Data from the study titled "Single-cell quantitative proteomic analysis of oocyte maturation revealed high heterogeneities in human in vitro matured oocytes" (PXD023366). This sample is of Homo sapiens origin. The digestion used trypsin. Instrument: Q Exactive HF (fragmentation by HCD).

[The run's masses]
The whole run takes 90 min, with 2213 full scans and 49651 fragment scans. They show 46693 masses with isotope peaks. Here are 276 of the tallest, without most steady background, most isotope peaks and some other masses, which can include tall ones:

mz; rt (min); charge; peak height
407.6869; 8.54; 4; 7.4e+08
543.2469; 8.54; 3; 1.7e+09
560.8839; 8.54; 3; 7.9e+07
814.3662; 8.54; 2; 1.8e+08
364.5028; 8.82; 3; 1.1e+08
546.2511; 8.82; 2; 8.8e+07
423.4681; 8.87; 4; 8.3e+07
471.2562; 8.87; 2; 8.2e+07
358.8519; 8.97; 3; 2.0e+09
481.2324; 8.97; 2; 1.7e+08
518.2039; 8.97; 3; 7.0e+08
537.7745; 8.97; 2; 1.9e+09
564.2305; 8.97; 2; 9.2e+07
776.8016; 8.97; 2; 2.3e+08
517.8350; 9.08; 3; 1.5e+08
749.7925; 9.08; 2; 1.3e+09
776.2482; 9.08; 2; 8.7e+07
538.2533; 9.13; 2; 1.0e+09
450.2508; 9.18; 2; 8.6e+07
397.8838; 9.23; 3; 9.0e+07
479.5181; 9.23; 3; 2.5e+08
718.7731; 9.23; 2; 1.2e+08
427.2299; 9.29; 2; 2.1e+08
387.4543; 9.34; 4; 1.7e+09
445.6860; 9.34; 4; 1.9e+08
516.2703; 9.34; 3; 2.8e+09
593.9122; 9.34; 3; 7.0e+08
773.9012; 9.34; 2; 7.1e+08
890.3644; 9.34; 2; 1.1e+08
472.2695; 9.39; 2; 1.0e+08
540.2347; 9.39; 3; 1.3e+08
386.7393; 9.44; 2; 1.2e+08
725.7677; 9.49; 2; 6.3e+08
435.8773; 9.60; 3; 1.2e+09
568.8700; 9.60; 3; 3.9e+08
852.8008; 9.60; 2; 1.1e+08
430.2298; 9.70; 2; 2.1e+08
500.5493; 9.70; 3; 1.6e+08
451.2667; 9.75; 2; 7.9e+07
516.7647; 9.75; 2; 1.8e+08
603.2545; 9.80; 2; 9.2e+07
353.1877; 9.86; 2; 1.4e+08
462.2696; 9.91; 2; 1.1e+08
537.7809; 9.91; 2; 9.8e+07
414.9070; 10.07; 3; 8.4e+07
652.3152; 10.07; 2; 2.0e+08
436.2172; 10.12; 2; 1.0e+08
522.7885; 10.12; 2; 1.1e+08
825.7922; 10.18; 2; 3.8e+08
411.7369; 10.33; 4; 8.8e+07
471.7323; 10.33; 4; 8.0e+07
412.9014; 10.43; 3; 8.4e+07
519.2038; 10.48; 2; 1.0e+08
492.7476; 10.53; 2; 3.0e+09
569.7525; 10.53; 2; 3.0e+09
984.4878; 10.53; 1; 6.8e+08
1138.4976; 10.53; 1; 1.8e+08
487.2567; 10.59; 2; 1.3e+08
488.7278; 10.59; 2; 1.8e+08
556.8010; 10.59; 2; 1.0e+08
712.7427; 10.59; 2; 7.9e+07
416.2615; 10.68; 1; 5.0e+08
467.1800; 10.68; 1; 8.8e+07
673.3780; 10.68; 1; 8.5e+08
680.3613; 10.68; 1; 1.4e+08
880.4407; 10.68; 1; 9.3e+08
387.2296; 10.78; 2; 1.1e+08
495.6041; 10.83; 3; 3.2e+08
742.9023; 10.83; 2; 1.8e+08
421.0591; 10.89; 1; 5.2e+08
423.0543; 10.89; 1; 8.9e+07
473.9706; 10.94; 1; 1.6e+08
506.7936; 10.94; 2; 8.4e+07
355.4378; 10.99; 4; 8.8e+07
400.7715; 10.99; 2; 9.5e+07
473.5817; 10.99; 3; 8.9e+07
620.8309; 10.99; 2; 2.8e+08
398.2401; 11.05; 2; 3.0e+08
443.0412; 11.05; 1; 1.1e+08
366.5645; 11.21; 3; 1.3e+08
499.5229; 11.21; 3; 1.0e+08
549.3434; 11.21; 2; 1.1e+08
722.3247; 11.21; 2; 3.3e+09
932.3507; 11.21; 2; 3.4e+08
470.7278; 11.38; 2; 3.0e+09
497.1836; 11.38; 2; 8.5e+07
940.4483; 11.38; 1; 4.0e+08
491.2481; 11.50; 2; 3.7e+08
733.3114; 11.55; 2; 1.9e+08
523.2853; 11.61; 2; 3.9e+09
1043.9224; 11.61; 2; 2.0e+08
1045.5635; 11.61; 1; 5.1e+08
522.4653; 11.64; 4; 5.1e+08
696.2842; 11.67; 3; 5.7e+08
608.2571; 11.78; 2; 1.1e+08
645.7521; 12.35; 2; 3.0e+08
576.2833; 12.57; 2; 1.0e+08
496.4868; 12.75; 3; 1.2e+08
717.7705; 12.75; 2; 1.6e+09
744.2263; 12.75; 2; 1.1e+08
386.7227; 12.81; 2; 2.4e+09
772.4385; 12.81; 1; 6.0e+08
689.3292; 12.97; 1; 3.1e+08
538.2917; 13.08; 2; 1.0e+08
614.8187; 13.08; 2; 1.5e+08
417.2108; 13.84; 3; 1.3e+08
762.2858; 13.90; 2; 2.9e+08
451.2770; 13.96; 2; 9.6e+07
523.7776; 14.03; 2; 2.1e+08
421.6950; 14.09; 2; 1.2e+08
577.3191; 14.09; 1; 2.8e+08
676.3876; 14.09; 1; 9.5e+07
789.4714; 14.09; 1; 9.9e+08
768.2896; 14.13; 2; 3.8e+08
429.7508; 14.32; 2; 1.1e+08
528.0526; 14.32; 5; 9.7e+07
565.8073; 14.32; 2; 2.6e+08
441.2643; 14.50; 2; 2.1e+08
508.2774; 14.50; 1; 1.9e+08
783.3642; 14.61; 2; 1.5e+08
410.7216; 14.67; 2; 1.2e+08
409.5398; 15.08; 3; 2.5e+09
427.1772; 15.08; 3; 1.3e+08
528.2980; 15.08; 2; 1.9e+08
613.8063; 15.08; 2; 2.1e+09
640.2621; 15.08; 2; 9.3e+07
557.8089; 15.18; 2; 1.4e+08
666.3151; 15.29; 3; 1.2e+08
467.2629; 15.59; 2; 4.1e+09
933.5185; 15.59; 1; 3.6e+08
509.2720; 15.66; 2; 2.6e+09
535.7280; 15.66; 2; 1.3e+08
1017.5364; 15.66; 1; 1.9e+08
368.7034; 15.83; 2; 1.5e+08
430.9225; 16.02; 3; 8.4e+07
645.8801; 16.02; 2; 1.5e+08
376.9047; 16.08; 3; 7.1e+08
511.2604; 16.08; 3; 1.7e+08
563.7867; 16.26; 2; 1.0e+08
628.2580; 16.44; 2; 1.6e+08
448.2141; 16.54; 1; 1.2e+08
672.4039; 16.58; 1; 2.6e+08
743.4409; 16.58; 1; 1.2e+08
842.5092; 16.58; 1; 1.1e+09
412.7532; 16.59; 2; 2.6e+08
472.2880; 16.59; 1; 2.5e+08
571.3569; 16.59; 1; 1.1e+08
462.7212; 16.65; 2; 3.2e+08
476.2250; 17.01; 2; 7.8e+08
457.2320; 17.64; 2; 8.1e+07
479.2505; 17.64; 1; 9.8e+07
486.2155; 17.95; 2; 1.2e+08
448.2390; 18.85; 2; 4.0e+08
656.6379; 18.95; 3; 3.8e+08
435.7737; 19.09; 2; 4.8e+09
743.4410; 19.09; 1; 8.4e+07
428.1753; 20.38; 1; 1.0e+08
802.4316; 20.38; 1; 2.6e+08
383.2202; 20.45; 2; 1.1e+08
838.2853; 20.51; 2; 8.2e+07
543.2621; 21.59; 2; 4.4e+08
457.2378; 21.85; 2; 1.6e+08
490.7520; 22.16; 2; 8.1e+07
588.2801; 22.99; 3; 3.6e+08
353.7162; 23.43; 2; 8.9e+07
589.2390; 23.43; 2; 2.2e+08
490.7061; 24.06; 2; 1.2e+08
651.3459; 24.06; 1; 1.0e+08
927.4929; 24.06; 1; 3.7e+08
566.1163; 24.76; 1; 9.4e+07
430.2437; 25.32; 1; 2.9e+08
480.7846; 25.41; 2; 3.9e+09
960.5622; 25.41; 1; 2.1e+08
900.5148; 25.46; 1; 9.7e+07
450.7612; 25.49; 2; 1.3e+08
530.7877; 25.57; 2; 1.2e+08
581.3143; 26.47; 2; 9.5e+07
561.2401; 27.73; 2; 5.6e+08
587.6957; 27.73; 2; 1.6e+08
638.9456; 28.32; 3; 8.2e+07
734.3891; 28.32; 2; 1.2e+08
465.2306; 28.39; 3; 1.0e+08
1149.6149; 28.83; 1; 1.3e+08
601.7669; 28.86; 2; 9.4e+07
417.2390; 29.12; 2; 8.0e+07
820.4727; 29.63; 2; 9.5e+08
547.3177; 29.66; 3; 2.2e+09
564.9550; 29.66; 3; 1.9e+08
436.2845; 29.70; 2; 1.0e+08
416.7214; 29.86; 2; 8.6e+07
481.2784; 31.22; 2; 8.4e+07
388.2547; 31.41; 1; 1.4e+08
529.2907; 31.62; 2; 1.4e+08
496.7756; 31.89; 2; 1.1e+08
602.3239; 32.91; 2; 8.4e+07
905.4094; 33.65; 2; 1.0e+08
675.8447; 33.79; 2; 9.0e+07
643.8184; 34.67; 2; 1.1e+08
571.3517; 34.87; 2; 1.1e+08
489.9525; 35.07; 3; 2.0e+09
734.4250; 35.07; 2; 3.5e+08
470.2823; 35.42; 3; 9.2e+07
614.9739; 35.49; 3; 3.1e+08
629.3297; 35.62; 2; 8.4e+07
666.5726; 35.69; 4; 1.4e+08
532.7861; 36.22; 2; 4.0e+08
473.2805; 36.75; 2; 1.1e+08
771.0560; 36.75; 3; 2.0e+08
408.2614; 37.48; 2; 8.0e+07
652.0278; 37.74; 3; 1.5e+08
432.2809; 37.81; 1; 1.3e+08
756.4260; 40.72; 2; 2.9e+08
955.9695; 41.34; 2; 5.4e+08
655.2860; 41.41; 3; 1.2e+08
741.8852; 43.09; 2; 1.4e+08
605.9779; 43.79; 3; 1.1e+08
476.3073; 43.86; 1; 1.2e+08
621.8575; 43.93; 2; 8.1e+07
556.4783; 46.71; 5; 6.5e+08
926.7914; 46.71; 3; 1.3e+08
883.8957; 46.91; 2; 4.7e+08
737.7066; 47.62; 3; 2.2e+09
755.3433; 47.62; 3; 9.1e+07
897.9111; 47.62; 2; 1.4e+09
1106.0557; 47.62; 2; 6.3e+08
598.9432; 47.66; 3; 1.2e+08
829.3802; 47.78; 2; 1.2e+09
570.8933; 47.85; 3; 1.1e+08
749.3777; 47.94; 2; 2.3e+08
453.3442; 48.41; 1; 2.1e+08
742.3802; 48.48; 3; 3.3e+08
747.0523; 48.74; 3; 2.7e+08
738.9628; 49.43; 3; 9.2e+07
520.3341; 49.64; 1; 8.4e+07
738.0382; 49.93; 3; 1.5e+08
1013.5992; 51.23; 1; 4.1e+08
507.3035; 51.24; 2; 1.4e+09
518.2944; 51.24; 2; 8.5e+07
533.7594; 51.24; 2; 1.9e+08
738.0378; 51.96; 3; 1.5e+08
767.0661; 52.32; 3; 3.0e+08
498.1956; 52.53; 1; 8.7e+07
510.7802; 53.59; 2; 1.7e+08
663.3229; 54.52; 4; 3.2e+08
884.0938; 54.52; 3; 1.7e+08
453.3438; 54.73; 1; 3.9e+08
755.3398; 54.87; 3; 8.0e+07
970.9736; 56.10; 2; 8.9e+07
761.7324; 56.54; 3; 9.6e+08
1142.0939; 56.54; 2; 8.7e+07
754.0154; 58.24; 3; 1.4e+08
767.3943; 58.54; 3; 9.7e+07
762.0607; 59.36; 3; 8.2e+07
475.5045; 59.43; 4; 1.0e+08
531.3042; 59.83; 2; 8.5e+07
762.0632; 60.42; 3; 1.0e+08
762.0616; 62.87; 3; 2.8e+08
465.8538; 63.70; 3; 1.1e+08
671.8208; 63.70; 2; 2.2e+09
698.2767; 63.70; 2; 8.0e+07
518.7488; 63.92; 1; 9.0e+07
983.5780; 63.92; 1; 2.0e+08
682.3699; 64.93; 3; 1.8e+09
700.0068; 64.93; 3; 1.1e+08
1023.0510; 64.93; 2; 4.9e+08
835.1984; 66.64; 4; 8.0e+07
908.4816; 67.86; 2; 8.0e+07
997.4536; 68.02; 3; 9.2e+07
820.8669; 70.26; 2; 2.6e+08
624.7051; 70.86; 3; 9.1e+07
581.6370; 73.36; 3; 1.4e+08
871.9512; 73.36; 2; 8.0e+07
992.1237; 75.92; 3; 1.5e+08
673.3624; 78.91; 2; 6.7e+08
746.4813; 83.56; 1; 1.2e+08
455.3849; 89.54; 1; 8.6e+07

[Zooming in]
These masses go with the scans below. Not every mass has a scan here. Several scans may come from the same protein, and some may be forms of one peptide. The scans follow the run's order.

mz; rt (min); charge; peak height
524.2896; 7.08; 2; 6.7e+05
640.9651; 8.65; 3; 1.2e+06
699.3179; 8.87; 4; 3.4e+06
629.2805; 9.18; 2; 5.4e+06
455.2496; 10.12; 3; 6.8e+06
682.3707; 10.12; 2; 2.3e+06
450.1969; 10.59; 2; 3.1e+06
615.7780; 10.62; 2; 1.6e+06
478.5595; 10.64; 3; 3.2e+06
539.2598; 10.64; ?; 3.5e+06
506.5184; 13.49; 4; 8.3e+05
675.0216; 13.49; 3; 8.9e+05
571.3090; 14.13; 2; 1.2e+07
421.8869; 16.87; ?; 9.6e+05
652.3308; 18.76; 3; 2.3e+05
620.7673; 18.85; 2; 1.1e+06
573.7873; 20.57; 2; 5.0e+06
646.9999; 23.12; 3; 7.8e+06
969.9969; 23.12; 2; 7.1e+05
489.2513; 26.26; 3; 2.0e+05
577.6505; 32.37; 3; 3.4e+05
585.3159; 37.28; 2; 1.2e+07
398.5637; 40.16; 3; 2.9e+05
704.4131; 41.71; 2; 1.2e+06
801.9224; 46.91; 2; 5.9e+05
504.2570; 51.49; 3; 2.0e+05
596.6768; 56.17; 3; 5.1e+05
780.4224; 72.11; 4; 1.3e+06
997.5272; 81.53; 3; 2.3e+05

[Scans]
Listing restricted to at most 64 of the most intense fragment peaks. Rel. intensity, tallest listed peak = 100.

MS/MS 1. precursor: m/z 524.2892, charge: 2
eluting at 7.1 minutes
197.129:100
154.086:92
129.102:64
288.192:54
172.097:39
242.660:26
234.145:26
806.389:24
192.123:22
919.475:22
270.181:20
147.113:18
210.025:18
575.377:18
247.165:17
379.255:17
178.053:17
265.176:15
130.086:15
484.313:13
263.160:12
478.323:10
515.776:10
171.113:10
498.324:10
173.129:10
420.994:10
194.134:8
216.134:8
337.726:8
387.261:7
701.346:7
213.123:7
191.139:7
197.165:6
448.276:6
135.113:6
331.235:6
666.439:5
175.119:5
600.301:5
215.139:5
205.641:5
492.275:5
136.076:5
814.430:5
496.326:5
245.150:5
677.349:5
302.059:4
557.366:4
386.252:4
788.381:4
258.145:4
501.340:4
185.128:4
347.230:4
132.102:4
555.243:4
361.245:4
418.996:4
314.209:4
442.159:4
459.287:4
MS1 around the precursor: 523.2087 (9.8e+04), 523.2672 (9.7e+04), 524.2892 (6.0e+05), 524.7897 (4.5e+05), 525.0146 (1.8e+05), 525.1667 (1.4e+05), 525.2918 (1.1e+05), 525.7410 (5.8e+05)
Marked peaks:
147.113: y1 +K
234.145: y2 +S
347.230: y3 +I
448.276: y4 +T
677.349: y6 +ND
806.389: y7 +E
919.475: y8 +L
600.301: b5
701.346: b6 +T
814.430: b7 +I
129.102: y1-H2O
130.086: y1-NH3
216.134: y2-H2O
788.381: y7-H2O
515.776: parent-NH3++
Top hit: KLENDTISK (secure)
Protein: Coiled-coil domain-containing protein 6 (CCDC6, Q16204)

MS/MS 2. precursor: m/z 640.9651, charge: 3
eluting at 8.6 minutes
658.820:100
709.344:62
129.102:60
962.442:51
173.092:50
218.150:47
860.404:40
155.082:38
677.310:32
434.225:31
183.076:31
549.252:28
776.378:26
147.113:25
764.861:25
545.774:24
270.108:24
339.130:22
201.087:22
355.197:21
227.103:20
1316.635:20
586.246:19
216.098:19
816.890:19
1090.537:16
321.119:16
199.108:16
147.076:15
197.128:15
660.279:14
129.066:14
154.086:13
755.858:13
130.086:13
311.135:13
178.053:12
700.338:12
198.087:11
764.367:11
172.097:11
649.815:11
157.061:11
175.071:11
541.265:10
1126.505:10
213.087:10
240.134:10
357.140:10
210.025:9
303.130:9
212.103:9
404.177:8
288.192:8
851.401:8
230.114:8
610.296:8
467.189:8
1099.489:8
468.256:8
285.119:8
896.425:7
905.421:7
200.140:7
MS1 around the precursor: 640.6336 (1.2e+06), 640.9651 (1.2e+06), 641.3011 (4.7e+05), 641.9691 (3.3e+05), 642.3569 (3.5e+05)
Marked peaks:
147.113: y1 +K
218.150: y2 +A
434.225: y4 +SE
549.252: y5 +D
677.310: y6 +Q
776.378: y7 +V
905.421: y8 +E
962.442: y9 +G
1090.537: y10 +K
545.774: y10++
610.296: y11++ +E
1316.635: y12 +P
658.820: y12++
709.344: y13++ +T
816.890: y15++ +SQ
860.404: y16++ +S
201.087: b2 +EA
129.102: y1-H2O
130.086: y1-NH3
200.140: y2-H2O
660.279: y6-NH3
649.815: y12-H2O++
700.338: y13-H2O++
764.367: y14-H2O++
764.861: y14-NH3++
851.401: y16-H2O++
183.076: b2-H2O
270.108: b3-H2O
357.140: b4-H2O
586.246: b6-H2O
1126.505: b11-H2O
173.092: a2
147.076: internal SS-CO
157.061: internal SS-H2O
175.071: internal SS
198.087: internal SQ-H2O
199.108: internal TP
212.103: internal QT-H2O
216.098: internal SQ
227.103: internal PE
230.114: internal QT
285.119: internal SSQ-H2O
303.130: internal SSQ
355.197: internal PEK
404.177: internal SSQT
541.265: internal PEKGE
Top hit: EASSQTPEKGEVQDSEAK via the M+1 peak (secure)
Protein: Wee1-like protein kinase 2 (WEE2, P0C1S8)

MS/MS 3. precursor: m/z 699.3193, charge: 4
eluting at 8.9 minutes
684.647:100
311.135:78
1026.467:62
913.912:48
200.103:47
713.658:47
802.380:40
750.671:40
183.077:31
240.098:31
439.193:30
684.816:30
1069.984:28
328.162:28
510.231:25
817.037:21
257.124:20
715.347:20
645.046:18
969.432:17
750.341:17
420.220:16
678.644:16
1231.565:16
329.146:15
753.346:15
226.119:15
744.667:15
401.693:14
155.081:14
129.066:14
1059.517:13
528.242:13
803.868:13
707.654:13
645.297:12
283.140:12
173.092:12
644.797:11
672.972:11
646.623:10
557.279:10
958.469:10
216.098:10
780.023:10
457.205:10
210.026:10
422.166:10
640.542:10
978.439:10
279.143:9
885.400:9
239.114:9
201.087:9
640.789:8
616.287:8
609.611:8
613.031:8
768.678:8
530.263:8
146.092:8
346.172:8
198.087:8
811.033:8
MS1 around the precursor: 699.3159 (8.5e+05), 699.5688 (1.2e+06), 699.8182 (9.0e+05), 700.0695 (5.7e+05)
Marked peaks:
420.220: y4
557.279: y5 +H
279.143: y5++
715.347: y7 +GT
802.380: y8 +S
401.693: y8++
958.469: y10 +GV
1059.517: y11 +T
530.263: y11++
1231.565: y13 +GD
616.287: y13++
684.816: y14++ +H
753.346: y15++ +H
803.868: y16++ +T
885.400: y17++ +Y
913.912: y18++ +G
609.611: y18+++
1026.467: y20++ +PQ
684.647: y20+++
1069.984: y21++ +S
713.658: y21+++
780.023: y23+++ +AQ
201.087: b2 +EA
329.146: b3 +Q
457.205: b4 +Q
528.242: b5 +A
969.432: y19-NH3++
183.077: b2-H2O
311.135: b3-H2O
439.193: b4-H2O
510.231: b5-H2O
173.092: a2
198.087: internal QS-H2O
200.103: internal AQ
216.098: internal QS
226.119: internal PQ
239.114: internal TH
257.124: internal QQ
283.140: internal PQG
328.162: internal AQQ
Top hit: EAQQAQSPQGYTHHGDTGVSGTHTGSR (secure)
Protein: Wee1-like protein kinase 2 (WEE2, P0C1S8)

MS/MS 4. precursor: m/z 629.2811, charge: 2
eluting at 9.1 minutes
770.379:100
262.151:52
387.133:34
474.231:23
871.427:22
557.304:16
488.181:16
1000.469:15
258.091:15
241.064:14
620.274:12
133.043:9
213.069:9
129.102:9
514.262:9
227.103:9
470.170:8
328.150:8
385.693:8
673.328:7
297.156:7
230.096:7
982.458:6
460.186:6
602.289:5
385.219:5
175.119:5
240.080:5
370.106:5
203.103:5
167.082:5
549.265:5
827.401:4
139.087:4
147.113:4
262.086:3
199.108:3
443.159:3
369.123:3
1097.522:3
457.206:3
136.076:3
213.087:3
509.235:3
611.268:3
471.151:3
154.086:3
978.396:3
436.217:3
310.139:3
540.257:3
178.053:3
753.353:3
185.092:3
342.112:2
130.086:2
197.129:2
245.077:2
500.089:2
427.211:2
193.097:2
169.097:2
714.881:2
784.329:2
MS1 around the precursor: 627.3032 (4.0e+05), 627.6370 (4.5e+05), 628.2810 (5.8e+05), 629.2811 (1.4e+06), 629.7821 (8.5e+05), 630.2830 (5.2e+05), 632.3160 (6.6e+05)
Marked peaks:
175.119: y1 +R
262.151: y2 +S
474.231: y4 +PD
602.289: y5 +Q
673.328: y6 +A
770.379: y7 +P
385.693: y7++
871.427: y8 +T
436.217: y8++
1000.469: y9 +E
1097.522: y10 +P
549.265: y10++
258.091: b2 +C[Carbamidomethyl]P
387.133: b3 +E
488.181: b4 +T
784.329: b7 +PAQ
457.206: y4-NH3
753.353: y7-NH3
427.211: y8-H2O++
982.458: y9-H2O
540.257: y10-H2O++
240.080: b2-H2O
369.123: b3-H2O
470.170: b4-H2O
978.396: b9-H2O
133.043: a1
230.096: a2
460.186: a4
620.274: parent-H2O++
169.097: internal PA
185.092: internal PD-CO
199.108: internal TP
213.087: internal PD
227.103: internal PE
297.156: internal PAQ
310.139: internal PET-H2O
328.150: internal PET
509.235: internal PAQPD
Top hit: C[Carbamidomethyl]PETPAQPDSR (secure)
Protein: Wee1-like protein kinase 2 (WEE2, P0C1S8)

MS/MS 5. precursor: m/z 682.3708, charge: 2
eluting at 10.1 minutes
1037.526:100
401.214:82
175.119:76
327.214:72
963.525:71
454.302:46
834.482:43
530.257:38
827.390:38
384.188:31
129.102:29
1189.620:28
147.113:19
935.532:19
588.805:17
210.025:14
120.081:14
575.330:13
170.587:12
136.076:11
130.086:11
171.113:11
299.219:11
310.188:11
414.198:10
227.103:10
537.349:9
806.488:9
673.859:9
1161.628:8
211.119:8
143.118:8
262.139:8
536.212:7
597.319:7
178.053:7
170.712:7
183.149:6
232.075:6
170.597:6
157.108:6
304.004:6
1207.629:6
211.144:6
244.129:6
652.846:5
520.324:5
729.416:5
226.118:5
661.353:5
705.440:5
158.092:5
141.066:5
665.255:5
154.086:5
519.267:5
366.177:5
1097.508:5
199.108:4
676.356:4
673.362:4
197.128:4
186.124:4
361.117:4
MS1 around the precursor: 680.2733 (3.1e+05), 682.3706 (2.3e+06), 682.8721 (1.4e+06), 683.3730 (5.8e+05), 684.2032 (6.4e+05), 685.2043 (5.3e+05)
Marked peaks:
175.119: y1 +R
401.214: y3 +PE
530.257: y4 +E
827.390: y7 +PAE
414.198: y7++
1037.526: y9 +PL
519.267: y9++
597.319: y10++ +R
171.113: b2 +VA
327.214: b3 +R
537.349: b5 +PL
705.440: b7 +PA
834.482: b8 +E
963.525: b9 +E
1189.620: b11 +PE
157.108: y1-H2O
158.092: y1-NH3
384.188: y3-NH3
588.805: y10-NH3++
310.188: b3-NH3
520.324: b5-NH3
143.118: a2
299.219: a3
806.488: a8
935.532: a9
1161.628: a11
673.362: parent-H2O++
673.859: parent-NH3++
183.149: internal PL-CO
199.108: internal EP-CO
211.144: internal PL
227.103: internal EP
Top hit: VARPLPAEEPER (secure)
Protein: DNA (cytosine-5)-methyltransferase 1 (DNMT1, P26358)

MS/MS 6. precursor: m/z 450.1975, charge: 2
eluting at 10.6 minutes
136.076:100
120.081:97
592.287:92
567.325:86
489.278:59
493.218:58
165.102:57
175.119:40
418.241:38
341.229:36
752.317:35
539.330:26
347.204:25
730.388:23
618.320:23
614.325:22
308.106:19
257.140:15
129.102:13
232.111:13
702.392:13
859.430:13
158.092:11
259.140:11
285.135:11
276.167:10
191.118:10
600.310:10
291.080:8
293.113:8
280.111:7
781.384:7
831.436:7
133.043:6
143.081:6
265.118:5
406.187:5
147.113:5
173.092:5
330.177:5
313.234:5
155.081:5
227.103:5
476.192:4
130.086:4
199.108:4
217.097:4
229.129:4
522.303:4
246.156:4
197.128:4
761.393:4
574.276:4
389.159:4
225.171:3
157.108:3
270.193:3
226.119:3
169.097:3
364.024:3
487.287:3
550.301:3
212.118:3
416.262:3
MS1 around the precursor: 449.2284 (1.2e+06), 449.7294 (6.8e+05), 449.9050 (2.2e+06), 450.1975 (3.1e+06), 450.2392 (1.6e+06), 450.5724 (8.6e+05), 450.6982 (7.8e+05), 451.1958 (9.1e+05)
Marked peaks:
175.119: y1 +R
246.156: y2 +A
406.187: y3 +C[Carbamidomethyl]
493.218: y4 +S
592.287: y5 +V
752.317: y6 +C[Carbamidomethyl]
308.106: b2 +FC[Carbamidomethyl]
157.108: y1-H2O
158.092: y1-NH3
229.129: y2-NH3
574.276: y5-H2O
476.192: b4-H2O
280.111: a2
120.081: imm(F)
133.043: imm(C(cam))
Top hit: FC[Carbamidomethyl]VSC[Carbamidomethyl]AR (secure)
Protein: DNA (cytosine-5)-methyltransferase 1 (DNMT1, P26358)
Another precursor seems to contribute: RLAPEYEAAATR/3 at m/z 449.91, with b2 270.193, y2 276.167, b3 341.229, y3 347.204, y4 418.241, y5 489.278, b5 567.325, y6 618.320, b6 730.388, y7 781.384, b7 859.430

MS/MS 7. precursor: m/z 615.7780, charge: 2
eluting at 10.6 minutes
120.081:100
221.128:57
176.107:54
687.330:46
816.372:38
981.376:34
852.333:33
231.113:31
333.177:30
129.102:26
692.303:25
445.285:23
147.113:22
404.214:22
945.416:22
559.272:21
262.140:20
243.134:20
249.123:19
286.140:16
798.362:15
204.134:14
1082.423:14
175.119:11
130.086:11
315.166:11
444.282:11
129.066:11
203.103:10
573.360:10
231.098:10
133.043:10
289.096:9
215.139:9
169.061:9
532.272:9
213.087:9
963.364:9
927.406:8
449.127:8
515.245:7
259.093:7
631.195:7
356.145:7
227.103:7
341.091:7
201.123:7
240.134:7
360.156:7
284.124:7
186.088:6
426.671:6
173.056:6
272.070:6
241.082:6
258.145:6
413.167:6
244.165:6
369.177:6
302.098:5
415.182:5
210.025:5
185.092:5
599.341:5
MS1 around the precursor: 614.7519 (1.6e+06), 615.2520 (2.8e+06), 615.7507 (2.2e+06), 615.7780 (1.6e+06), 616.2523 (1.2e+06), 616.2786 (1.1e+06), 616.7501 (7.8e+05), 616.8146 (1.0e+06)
Marked peaks:
147.113: y1 +K
204.134: y2 +G
333.177: y3 +E
559.272: y5 +PE
687.330: y7 +AG
816.372: y8 +E
945.416: y9 +E
173.056: b2 +GD
286.140: b3 +L
415.182: b4 +E
129.102: y1-H2O
130.086: y1-NH3
315.166: y3-H2O
798.362: y8-H2O
927.406: y9-H2O
258.145: a3
284.124: internal GPE
356.145: internal PEE
413.167: internal GPEE
Top hit: GDLEEAGPEEGK (secure)
Protein: Wee1-like protein kinase 2 (WEE2, P0C1S8)

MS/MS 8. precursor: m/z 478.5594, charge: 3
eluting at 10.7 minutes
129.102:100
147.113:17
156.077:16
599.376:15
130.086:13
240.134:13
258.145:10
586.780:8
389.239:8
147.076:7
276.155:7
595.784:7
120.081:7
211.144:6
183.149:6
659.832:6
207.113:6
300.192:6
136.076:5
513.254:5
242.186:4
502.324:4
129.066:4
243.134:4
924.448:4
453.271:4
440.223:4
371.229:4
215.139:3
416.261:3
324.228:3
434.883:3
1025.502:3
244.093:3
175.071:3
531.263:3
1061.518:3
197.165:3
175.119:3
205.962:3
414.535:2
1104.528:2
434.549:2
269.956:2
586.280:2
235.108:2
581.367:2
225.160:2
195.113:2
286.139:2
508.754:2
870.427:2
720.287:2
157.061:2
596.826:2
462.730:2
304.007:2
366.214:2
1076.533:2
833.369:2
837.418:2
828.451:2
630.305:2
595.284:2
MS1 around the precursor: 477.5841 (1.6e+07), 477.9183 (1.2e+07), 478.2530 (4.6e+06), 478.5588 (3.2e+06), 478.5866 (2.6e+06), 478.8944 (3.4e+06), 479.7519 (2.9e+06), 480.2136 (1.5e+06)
Marked peaks:
156.077: y1 +H
366.214: y3 +PL
837.418: y7
924.448: y8 +S
462.730: y8++
1025.502: y9 +T
513.254: y9++
630.305: y11++ +SF
175.071: b2 +SS
157.061: b2-H2O
244.093: b3-H2O
147.076: a2
120.081: imm(F)
Top hit: SSSFTSGEREPLH (secure)
Protein: Wee1-like protein kinase 2 (WEE2, P0C1S8)

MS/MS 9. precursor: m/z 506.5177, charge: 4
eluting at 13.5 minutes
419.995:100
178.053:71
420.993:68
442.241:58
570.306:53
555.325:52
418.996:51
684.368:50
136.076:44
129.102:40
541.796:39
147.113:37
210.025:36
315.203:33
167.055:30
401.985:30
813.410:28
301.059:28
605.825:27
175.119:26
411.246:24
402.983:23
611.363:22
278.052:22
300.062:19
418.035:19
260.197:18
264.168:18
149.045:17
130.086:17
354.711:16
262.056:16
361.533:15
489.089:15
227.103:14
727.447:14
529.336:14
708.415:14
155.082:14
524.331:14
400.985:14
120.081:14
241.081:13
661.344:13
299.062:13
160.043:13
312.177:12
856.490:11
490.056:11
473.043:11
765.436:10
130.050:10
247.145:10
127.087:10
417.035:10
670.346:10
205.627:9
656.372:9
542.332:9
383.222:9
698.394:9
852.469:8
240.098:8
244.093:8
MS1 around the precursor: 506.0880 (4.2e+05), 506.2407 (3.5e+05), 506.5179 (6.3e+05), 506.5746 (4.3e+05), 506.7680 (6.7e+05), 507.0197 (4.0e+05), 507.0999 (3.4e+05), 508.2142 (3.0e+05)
Marked peaks:
147.113: y1 +K
315.203: y3 +PA
542.332: y6 +GGL
727.447: y8 +GK
856.490: y9 +E
541.796: y11++ +PE
361.533: y11+++
570.306: y12++ +G
605.825: y13++ +A
670.346: y14++ +E
442.241: b4
555.325: b5 +L
684.368: b6 +E
813.410: b7 +E
129.102: y1-H2O
130.086: y1-NH3
661.344: y14-H2O++
127.087: b2-NH3++
656.372: a6
Top hit: IRGDLEEAGPEEGKGGLPAK (secure)
Protein: Wee1-like protein kinase 2 (WEE2, P0C1S8)

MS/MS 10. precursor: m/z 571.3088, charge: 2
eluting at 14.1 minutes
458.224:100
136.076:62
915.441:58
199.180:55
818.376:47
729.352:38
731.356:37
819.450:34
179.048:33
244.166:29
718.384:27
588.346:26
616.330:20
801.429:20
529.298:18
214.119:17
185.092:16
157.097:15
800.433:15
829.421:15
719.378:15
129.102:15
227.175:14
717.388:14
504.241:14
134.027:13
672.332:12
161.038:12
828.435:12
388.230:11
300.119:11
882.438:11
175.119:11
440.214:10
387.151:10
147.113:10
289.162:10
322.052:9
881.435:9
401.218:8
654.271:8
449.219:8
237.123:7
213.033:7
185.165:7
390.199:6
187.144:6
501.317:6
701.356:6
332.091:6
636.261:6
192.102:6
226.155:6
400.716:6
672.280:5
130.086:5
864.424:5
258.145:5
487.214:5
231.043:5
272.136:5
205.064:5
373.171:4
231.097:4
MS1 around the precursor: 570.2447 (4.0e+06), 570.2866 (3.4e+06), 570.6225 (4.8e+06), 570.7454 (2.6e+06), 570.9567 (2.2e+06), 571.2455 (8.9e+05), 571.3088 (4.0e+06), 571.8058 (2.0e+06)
Marked peaks:
147.113: y1 +K
244.166: y2 +P
529.298: y5 +PST
616.330: y6 +S
731.356: y7 +D
915.441: y9 +PS
458.224: y9++
227.175: b2 +LL
129.102: y1-H2O
130.086: y1-NH3
226.155: y2-H2O
449.219: y9-H2O++
199.180: a2
300.119: internal PSD
373.171: internal SPST
387.151: internal PSDS
Top hit: LLPSDSPSTPK (secure)
Protein: Wee1-like protein kinase 2 (WEE2, P0C1S8)
Another precursor seems to contribute: C[Carbamidomethyl]C[Carbamidomethyl]TESLVNR/2 at m/z 569.75, with y1 175.119, y2 289.162, y3 388.230, y4 501.317, y5 588.346, y6 717.388

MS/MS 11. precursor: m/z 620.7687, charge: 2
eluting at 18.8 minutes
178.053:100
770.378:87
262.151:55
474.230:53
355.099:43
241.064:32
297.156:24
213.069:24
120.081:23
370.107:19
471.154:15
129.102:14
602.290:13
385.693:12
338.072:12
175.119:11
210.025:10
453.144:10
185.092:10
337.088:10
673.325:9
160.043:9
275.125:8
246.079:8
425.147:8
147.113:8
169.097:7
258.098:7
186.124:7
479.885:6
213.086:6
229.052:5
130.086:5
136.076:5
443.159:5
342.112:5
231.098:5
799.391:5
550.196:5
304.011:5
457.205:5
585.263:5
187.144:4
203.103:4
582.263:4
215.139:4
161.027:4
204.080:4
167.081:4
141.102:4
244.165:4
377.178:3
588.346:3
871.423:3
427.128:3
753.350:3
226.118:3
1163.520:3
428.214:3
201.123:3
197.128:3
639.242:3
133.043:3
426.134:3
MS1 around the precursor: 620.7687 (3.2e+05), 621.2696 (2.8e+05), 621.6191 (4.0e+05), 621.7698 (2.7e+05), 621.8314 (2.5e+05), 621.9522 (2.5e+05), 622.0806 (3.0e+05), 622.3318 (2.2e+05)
Relative to scan 4, this peptide measures about 17.02 Da lighter. The peaks in common include scan 4's y1, y2, y4, y5, y6, y7, y7++ and y8. Shifted by that mass: scan 4's b2 to 241.064, b3 to 370.107, b4 to 471.154.
Marked peaks:
175.119: y1 +R
262.151: y2 +S
377.178: y3 +D
474.230: y4 +P
602.290: y5 +Q
673.325: y6 +A
770.378: y7 +P
385.693: y7++
871.423: y8 +T
241.064: b2 +C[Pyro-carbamidomethyl]P
370.107: b3 +E
471.154: b4 +T
639.242: b6 +PA
457.205: y4-NH3
585.263: y5-NH3
753.350: y7-NH3
453.144: b4-H2O
550.196: b5-H2O
213.069: a2
342.112: a3
443.159: a4
141.102: internal PA-CO
169.097: internal PA
185.092: internal PD-CO
203.103: internal ET-CO
213.086: internal PD
226.118: internal QP
231.098: internal ET
297.156: internal PAQ
Top hit: C[Pyro-carbamidomethyl]PETPAQPDSR (favoured)
Protein: Wee1-like protein kinase 2 (WEE2, P0C1S8), if the peptide is right

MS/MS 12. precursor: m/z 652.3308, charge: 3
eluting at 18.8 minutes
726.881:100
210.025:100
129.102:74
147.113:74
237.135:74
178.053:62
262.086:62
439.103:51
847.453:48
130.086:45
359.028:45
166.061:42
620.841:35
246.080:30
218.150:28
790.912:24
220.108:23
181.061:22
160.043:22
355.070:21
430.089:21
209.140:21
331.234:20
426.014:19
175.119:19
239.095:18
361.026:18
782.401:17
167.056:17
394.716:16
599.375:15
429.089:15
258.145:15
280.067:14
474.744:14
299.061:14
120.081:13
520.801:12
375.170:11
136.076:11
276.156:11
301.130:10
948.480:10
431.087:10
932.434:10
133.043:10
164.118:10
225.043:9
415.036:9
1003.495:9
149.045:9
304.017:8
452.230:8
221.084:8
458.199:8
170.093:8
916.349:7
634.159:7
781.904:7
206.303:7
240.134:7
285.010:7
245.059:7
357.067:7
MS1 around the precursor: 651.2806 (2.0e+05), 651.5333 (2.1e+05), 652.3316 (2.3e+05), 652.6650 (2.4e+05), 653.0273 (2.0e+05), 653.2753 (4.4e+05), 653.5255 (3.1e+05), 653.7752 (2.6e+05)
Marked peaks:
175.119: y1 +R
520.801: y10++
620.841: y12++ +AE
726.881: y14++ +PD
790.912: y15++ +Q
847.453: y16++ +I
262.086: b2 +NM[Oxidation]
375.170: b3 +I
781.904: y15-H2O++
782.401: y15-NH3++
245.059: b2-NH3
Top hit: NM[Oxidation]IQPDAEQRPSAAALAR (probable)
Protein: Wee1-like protein kinase 2 (WEE2, P0C1S8)

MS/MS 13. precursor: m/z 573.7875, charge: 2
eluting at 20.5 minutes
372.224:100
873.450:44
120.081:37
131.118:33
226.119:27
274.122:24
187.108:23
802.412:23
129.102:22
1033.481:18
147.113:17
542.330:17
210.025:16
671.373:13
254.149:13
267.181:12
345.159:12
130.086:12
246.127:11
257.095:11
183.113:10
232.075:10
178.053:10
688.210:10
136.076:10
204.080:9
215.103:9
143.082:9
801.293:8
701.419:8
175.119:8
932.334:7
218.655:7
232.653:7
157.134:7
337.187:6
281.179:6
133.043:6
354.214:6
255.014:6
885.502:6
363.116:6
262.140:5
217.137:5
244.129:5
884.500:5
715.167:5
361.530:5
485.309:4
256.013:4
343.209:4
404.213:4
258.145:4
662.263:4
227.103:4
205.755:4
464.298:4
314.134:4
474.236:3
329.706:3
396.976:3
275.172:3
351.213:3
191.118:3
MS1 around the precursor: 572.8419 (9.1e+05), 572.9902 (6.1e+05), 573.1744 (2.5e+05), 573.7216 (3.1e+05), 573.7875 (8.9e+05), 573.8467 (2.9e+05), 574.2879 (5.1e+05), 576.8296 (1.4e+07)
Marked peaks:
147.113: y1 +K
275.172: y2 +Q
372.224: y3 +P
485.309: y4 +L
542.330: y5 +G
671.373: y6 +E
802.412: y7 +M
873.450: y8 +A
1033.481: y9 +C[Carbamidomethyl]
274.122: b2 +IC[Carbamidomethyl]
345.159: b3 +A
662.263: b6 +MEG
129.102: y1-H2O
130.086: y1-NH3
258.145: y2-NH3
354.214: y3-H2O
246.127: a2
204.080: internal C[Carbamidomethyl]A-CO
226.119: internal PQ
232.075: internal C[Carbamidomethyl]A
363.116: internal C[Carbamidomethyl]AM
133.043: imm(C(cam))
Top hit: IC[Carbamidomethyl]AMEGLPQK (secure)
Protein: Afamin (AFM, P43652)

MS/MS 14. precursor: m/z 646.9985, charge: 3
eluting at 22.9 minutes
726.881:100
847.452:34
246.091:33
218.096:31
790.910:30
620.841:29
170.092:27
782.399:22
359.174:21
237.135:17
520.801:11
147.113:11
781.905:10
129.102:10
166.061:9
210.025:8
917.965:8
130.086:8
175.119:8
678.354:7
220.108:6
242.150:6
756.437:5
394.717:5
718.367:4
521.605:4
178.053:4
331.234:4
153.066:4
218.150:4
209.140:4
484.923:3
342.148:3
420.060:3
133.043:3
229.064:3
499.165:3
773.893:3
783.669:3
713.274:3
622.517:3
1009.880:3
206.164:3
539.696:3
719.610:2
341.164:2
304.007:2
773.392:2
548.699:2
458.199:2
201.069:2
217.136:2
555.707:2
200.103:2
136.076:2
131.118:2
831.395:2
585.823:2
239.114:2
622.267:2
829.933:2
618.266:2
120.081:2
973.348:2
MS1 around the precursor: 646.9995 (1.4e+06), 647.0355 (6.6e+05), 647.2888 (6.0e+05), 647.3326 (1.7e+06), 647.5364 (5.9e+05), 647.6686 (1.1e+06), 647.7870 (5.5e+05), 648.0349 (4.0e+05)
Relative to scan 12, this peptide measures about 16.00 Da lighter. Shared peaks include scan 12's y1, y10++, y12++, y14++, y15++ and y16++. Shifted by that mass: scan 12's b2 to 246.091, b3 to 359.174.
Marked peaks:
175.119: y1 +R
756.437: y8
520.801: y10++ +QR
620.841: y12++ +AE
678.354: y13++ +D
726.881: y14++ +P
790.910: y15++ +Q
847.452: y16++ +I
246.091: b2 +NM
359.174: b3 +I
718.367: y14-NH3++
781.905: y15-H2O++
782.399: y15-NH3++
229.064: b2-NH3
341.164: b3-H2O
342.148: b3-NH3
218.096: a2
242.150: internal IQ
Top hit: NMIQPDAEQRPSAAALAR (probable)
Protein: Wee1-like protein kinase 2 (WEE2, P0C1S8)

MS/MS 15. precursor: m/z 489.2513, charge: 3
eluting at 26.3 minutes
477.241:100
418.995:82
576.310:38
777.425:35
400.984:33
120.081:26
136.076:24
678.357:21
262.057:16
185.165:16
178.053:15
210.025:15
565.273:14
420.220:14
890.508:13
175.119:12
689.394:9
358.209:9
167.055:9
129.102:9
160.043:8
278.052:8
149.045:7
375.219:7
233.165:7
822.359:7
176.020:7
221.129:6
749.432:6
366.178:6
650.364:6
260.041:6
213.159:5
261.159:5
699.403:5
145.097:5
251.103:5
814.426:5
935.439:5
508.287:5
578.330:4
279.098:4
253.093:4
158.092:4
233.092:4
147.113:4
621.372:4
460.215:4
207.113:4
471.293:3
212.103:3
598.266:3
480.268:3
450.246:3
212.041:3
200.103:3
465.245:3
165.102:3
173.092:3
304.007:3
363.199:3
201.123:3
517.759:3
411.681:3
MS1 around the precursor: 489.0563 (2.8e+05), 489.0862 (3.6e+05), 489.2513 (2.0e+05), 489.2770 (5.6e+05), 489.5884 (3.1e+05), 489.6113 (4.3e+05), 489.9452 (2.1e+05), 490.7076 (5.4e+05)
Marked peaks: none made
Top hit: no reliable match

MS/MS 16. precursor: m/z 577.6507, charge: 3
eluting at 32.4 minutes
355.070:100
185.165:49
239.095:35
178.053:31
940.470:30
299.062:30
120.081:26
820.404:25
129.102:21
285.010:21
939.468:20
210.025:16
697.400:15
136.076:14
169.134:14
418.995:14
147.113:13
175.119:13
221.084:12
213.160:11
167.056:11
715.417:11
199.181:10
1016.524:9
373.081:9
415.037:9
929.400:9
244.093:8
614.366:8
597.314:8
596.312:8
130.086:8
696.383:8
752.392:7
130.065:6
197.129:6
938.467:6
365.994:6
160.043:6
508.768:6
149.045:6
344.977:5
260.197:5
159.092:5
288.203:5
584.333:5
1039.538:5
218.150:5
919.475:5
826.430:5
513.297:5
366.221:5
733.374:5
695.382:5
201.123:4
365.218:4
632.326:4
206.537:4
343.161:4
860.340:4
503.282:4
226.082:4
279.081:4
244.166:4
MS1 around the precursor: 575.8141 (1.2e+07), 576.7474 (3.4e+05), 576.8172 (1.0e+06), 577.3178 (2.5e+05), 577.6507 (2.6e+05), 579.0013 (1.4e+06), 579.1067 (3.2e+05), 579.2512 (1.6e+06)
Marked peaks:
147.113: y1 +K
260.197: y2 +I
503.282: y4 +NE
632.326: y5 +E
733.374: y6 +T
820.404: y7 +S
919.475: y8 +V
1016.524: y9 +P
508.768: y9++
614.366: b5
715.417: b6 +T
129.102: y1-H2O
130.086: y1-NH3
697.400: b6-H2O
159.092: imm(W)
Top hit: KSVWLTPVSTENEIK (secure)
Protein: Oocyte-secreted protein 2 (OOSP2, Q86WS3)

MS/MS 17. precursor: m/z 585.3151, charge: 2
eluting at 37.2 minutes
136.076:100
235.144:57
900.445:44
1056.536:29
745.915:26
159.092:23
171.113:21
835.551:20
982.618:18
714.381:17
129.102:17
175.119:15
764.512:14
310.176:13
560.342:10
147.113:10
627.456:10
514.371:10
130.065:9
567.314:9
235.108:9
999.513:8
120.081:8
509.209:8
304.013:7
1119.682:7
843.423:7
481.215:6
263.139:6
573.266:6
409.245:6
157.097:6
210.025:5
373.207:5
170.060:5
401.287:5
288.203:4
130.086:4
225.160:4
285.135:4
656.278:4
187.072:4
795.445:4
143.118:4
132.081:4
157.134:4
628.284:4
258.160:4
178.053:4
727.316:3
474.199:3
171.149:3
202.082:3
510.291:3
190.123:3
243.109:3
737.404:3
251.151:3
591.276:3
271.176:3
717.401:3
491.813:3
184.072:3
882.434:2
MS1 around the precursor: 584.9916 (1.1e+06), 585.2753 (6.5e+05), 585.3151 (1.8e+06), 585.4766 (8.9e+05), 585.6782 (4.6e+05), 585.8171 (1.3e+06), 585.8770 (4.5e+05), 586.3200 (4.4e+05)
Marked peaks:
147.113: y1 +K
310.176: y2 +Y
409.245: y3 +V
510.291: y4 +T
567.314: y5 +G
714.381: y6 +F
843.423: y7 +E
900.445: y8 +G
999.513: y9 +V
1056.536: y10 +G
171.113: b2 +IG
129.102: y1-H2O
130.086: y1-NH3
882.434: y8-H2O
143.118: a2
157.097: internal GV
187.072: internal GE
120.081: imm(F)
136.076: imm(Y)
Top hit: IGVGEFGTVYK (secure)
Protein: Wee1-like protein kinase 2 (WEE2, P0C1S8)
Another precursor seems to contribute: YVGGQEHFAHLLILR/3 at m/z 584.99, with y1 175.119, b2 263.139, y2 288.203, y3 401.287, y4 514.371, y5 627.456, y6 764.512, y7 835.551, y8 982.618, y9 1119.682

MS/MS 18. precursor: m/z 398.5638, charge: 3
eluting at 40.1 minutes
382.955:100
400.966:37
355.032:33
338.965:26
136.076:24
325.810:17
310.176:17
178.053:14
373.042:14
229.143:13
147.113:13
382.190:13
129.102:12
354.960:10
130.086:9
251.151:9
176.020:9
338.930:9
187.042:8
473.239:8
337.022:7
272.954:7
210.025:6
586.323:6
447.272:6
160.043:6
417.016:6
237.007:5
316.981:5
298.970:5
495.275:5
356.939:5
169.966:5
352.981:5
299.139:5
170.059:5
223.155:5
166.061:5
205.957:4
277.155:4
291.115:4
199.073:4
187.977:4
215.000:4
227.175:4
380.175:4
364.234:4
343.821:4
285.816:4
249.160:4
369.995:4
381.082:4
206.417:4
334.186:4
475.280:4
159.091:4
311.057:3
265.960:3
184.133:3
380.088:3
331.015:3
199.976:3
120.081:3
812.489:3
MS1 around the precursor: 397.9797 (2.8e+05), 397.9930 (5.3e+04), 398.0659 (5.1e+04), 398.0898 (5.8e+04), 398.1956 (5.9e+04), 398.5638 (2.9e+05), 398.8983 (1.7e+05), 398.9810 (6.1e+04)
Marked peaks:
147.113: y1 +K
310.176: y2 +Y
473.239: y3 +Y
586.323: y4 +L
812.489: y6 +IL
475.280: y7++ +H
382.190: b3 +MIH
495.275: b4 +I
129.102: y1-H2O
130.086: y1-NH3
136.076: imm(Y)
Top hit: MIHILLYYK (secure)
Protein: 26S proteasome non-ATPase regulatory subunit 10 (PSMD10, O75832)

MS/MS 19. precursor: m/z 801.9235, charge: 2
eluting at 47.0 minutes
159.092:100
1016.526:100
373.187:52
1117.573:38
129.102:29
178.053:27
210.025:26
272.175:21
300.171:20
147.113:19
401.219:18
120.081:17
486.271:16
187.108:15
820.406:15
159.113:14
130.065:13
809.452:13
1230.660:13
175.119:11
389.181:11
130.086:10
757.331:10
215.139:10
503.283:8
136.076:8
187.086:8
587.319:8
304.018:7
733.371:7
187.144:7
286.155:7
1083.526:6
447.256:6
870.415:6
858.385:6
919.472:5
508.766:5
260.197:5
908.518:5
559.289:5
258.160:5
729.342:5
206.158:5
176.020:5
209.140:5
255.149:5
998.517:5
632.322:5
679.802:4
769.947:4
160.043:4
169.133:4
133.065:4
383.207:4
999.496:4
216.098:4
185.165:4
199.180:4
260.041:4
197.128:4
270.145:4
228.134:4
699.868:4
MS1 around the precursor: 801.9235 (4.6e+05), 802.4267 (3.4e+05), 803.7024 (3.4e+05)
Relative to scan 16, this peptide measures about 128.10 Da lighter. Shared peaks include that scan's y2, y4, y5, y6, y7, y8, y9 and y9++. Shifted by that mass: that scan's b5 to 486.271 (b4 here), b6 to 587.319 (b5 here).
Marked peaks:
147.113: y1 +K
260.197: y2 +I
503.283: y4 +NE
632.322: y5 +E
733.371: y6 +T
820.406: y7 +S
919.472: y8 +V
1016.526: y9 +P
508.766: y9++
1117.573: y10 +T
559.289: y10++
1230.660: y11 +L
187.108: b2 +SV
373.187: b3 +W
486.271: b4 +L
587.319: b5 +T
129.102: y1-H2O
130.086: y1-NH3
998.517: y9-H2O
999.496: y9-NH3
699.868: y12-H2O++
159.113: a2
169.133: internal PV-CO
187.144: internal LT-CO
197.128: internal PV
215.139: internal LT
258.160: internal VW-CO
272.175: internal WL-CO
286.155: internal VW
300.171: internal WL
383.207: internal WLT-H2O
401.219: internal WLT
159.092: imm(W)
Top hit: SVWLTPVSTENEIK (secure)
Protein: Oocyte-secreted protein 2 (OOSP2, Q86WS3)

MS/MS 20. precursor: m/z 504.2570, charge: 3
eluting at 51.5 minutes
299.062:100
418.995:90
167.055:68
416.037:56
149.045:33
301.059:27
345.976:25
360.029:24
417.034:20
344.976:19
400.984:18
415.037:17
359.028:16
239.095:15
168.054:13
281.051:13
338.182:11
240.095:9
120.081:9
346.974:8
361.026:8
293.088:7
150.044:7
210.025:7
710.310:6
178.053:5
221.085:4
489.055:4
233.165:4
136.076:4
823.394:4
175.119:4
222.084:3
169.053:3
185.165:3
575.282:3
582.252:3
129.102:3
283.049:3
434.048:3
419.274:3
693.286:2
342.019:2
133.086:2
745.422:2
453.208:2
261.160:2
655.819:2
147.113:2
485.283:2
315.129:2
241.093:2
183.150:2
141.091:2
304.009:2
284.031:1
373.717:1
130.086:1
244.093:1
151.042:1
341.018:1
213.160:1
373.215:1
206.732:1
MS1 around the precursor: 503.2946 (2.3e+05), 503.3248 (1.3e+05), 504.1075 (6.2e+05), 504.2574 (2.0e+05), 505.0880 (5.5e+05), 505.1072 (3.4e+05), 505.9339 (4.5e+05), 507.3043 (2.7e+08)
Marked peaks:
175.119: y1 +R
338.182: y2 +Y
453.208: y3 +D
582.252: y4 +E
710.310: y5 +Q
823.394: y6 +L
261.160: b2 +FL
575.282: b5 +ANE
693.286: y5-NH3
233.165: a2
120.081: imm(F)
136.076: imm(Y)
Top hit: FLANEILQEDYR (probable)
Protein: Wee1-like protein kinase 2 (WEE2, P0C1S8)

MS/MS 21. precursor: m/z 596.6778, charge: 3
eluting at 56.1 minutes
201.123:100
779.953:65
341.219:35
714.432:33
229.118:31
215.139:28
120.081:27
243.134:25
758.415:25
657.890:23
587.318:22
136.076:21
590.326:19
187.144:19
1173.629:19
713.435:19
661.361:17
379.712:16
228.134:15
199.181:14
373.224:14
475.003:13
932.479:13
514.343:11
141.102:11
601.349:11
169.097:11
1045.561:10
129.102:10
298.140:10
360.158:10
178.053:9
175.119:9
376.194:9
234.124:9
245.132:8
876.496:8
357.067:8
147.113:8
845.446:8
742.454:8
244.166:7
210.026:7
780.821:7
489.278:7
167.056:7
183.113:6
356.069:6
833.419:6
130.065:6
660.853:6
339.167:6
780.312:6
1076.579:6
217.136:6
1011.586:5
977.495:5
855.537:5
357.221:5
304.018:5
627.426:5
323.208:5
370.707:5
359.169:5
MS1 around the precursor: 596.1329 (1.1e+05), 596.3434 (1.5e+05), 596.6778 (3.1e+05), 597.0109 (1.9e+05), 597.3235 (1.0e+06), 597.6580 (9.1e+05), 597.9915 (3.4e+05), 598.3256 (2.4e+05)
Marked peaks: none made
Top hit: unknown

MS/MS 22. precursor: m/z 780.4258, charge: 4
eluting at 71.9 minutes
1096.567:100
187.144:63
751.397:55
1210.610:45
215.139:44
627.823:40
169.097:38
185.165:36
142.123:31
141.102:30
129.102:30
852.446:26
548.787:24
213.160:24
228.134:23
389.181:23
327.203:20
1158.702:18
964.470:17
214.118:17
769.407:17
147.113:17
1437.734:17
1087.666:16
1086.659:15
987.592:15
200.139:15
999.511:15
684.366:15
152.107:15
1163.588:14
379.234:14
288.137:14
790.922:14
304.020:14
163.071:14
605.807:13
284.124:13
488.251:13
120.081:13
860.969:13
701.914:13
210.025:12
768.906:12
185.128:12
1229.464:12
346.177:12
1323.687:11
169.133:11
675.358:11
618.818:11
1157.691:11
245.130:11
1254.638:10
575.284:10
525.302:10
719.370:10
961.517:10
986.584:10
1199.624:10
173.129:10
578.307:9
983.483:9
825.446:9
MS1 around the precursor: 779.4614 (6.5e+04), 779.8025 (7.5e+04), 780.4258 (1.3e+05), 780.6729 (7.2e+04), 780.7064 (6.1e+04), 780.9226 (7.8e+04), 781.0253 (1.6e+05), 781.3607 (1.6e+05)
Marked peaks:
147.113: y1 +K
525.302: y4 +SYK
751.397: y6 +PE
852.446: y7 +T
999.511: y8 +F
1210.610: y10 +NP
605.807: y10++
1323.687: y11 +I
1437.734: y12 +N
719.370: y12++
768.906: y13++ +V
825.446: y14++ +L
860.969: y15++ +A
215.139: b2 +LT
1096.567: b10
548.787: b10++
129.102: y1-H2O
1254.638: y22-NH3++
187.144: a2
141.102: internal PA-CO
169.097: internal PA
185.128: internal LA
185.165: internal LV-CO
200.139: internal NI-CO
213.160: internal LV
214.118: internal VN
228.134: internal NI
245.130: internal PF
327.203: internal LVN
346.177: internal PFT
379.234: internal PAPL
120.081: imm(F)
769.407: y13++ iso1
Top hit: LTPAPLKDEMTSLALVNINPFTPESYKK via the M+1 peak (probable)
Protein: Wee1-like protein kinase 2 (WEE2, P0C1S8)

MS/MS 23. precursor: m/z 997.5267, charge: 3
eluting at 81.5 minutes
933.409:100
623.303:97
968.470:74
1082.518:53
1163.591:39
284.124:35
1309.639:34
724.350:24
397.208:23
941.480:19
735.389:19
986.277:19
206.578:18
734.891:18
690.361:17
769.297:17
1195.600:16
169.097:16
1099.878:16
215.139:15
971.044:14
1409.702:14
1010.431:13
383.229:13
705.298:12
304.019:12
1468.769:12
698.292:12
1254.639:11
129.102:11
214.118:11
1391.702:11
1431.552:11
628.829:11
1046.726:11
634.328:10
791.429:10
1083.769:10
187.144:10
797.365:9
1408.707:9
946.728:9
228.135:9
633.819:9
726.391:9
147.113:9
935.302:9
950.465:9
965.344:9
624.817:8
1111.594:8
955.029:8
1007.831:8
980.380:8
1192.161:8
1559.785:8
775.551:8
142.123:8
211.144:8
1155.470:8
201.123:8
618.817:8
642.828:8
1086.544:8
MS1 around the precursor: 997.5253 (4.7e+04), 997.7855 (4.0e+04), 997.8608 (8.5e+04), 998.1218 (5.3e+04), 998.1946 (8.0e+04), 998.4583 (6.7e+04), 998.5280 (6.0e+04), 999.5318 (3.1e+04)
Marked peaks:
147.113: y1 +K
397.208: y3 +SY
623.303: y5 +PE
724.350: y6 +T
968.470: y8 +PF
1082.518: y9 +N
1195.600: y10 +I
1309.639: y11 +N
1408.707: y12 +V
215.139: b2 +LT
383.229: b4 +PA
642.828: b12++
1468.769: b14 +LA
734.891: b14++
791.429: b15++ +L
129.102: y1-H2O
950.465: y8-H2O
633.819: b12-H2O++
690.361: b13-H2O++
187.144: a2
169.097: internal PA
201.123: internal SL
211.144: internal PL
214.118: internal VN
228.135: internal NI
735.389: b14++ iso1
1409.702: y12 iso1
Top hit: LTPAPLKDEMTSLALVNINPFTPESYK via the M+1 peak (secure)
Protein: Wee1-like protein kinase 2 (WEE2, P0C1S8)

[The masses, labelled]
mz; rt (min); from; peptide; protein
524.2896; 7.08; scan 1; KLENDTISK; CCDC6
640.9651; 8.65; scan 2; EASSQTPEKGEVQDSEAK via the M+1 peak; WEE2
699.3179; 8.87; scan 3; EAQQAQSPQGYTHHGDTGVSGTHTGSR; WEE2
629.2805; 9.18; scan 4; C[Carbamidomethyl]PETPAQPDSR; WEE2
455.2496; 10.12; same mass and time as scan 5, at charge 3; VARPLPAEEPER; DNMT1
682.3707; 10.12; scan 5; VARPLPAEEPER; DNMT1
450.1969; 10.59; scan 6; FC[Carbamidomethyl]VSC[Carbamidomethyl]AR; DNMT1
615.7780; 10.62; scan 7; GDLEEAGPEEGK; WEE2
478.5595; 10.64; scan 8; SSSFTSGEREPLH; WEE2
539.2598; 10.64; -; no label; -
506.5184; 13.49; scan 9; IRGDLEEAGPEEGKGGLPAK; WEE2
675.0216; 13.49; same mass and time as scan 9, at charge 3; IRGDLEEAGPEEGKGGLPAK; WEE2
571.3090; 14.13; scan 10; LLPSDSPSTPK; WEE2
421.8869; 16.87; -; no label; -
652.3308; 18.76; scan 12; NM[Oxidation]IQPDAEQRPSAAALAR; WEE2
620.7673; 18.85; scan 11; C[Pyro-carbamidomethyl]PETPAQPDSR (uncertain); WEE2, if the peptide is right
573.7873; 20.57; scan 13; IC[Carbamidomethyl]AMEGLPQK; AFM
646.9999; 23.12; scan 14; NMIQPDAEQRPSAAALAR; WEE2
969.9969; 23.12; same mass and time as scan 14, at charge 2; NMIQPDAEQRPSAAALAR; WEE2
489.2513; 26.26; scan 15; no label; -
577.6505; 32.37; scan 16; KSVWLTPVSTENEIK; OOSP2
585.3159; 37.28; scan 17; IGVGEFGTVYK; WEE2
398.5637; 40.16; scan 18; MIHILLYYK; PSMD10
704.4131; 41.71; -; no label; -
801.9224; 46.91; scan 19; SVWLTPVSTENEIK; OOSP2
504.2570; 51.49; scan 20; FLANEILQEDYR; WEE2
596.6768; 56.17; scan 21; no label; -
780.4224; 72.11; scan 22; LTPAPLKDEMTSLALVNINPFTPESYKK via the M+1 peak; WEE2
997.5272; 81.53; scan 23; LTPAPLKDEMTSLALVNINPFTPESYK via the M+1 peak; WEE2

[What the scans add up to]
- Scans 2, 3, 4, 7, 8, 9, 10, 12, 14, 17, 20, 22 and 23: 12 peptides of Wee1-like protein kinase 2 (WEE2, P0C1S8). These scans cover residues 35-52, 91-101, 104-114, 138-165, 176-195, 218-228, 399-410, 465-482, 516-542 and 555-567 of its 567 residues. Scan 11 may belong here too.
- Scans 5 and 6: 2 peptides of DNA (cytosine-5)-methyltransferase 1 (DNMT1, P26358). These scans cover residues 213-224 and 892-898 of its 1616 residues.
- Scans 16 and 19: 2 peptides of Oocyte-secreted protein 2 (OOSP2, Q86WS3). These scans cover residues 117-131 of its 158 residues.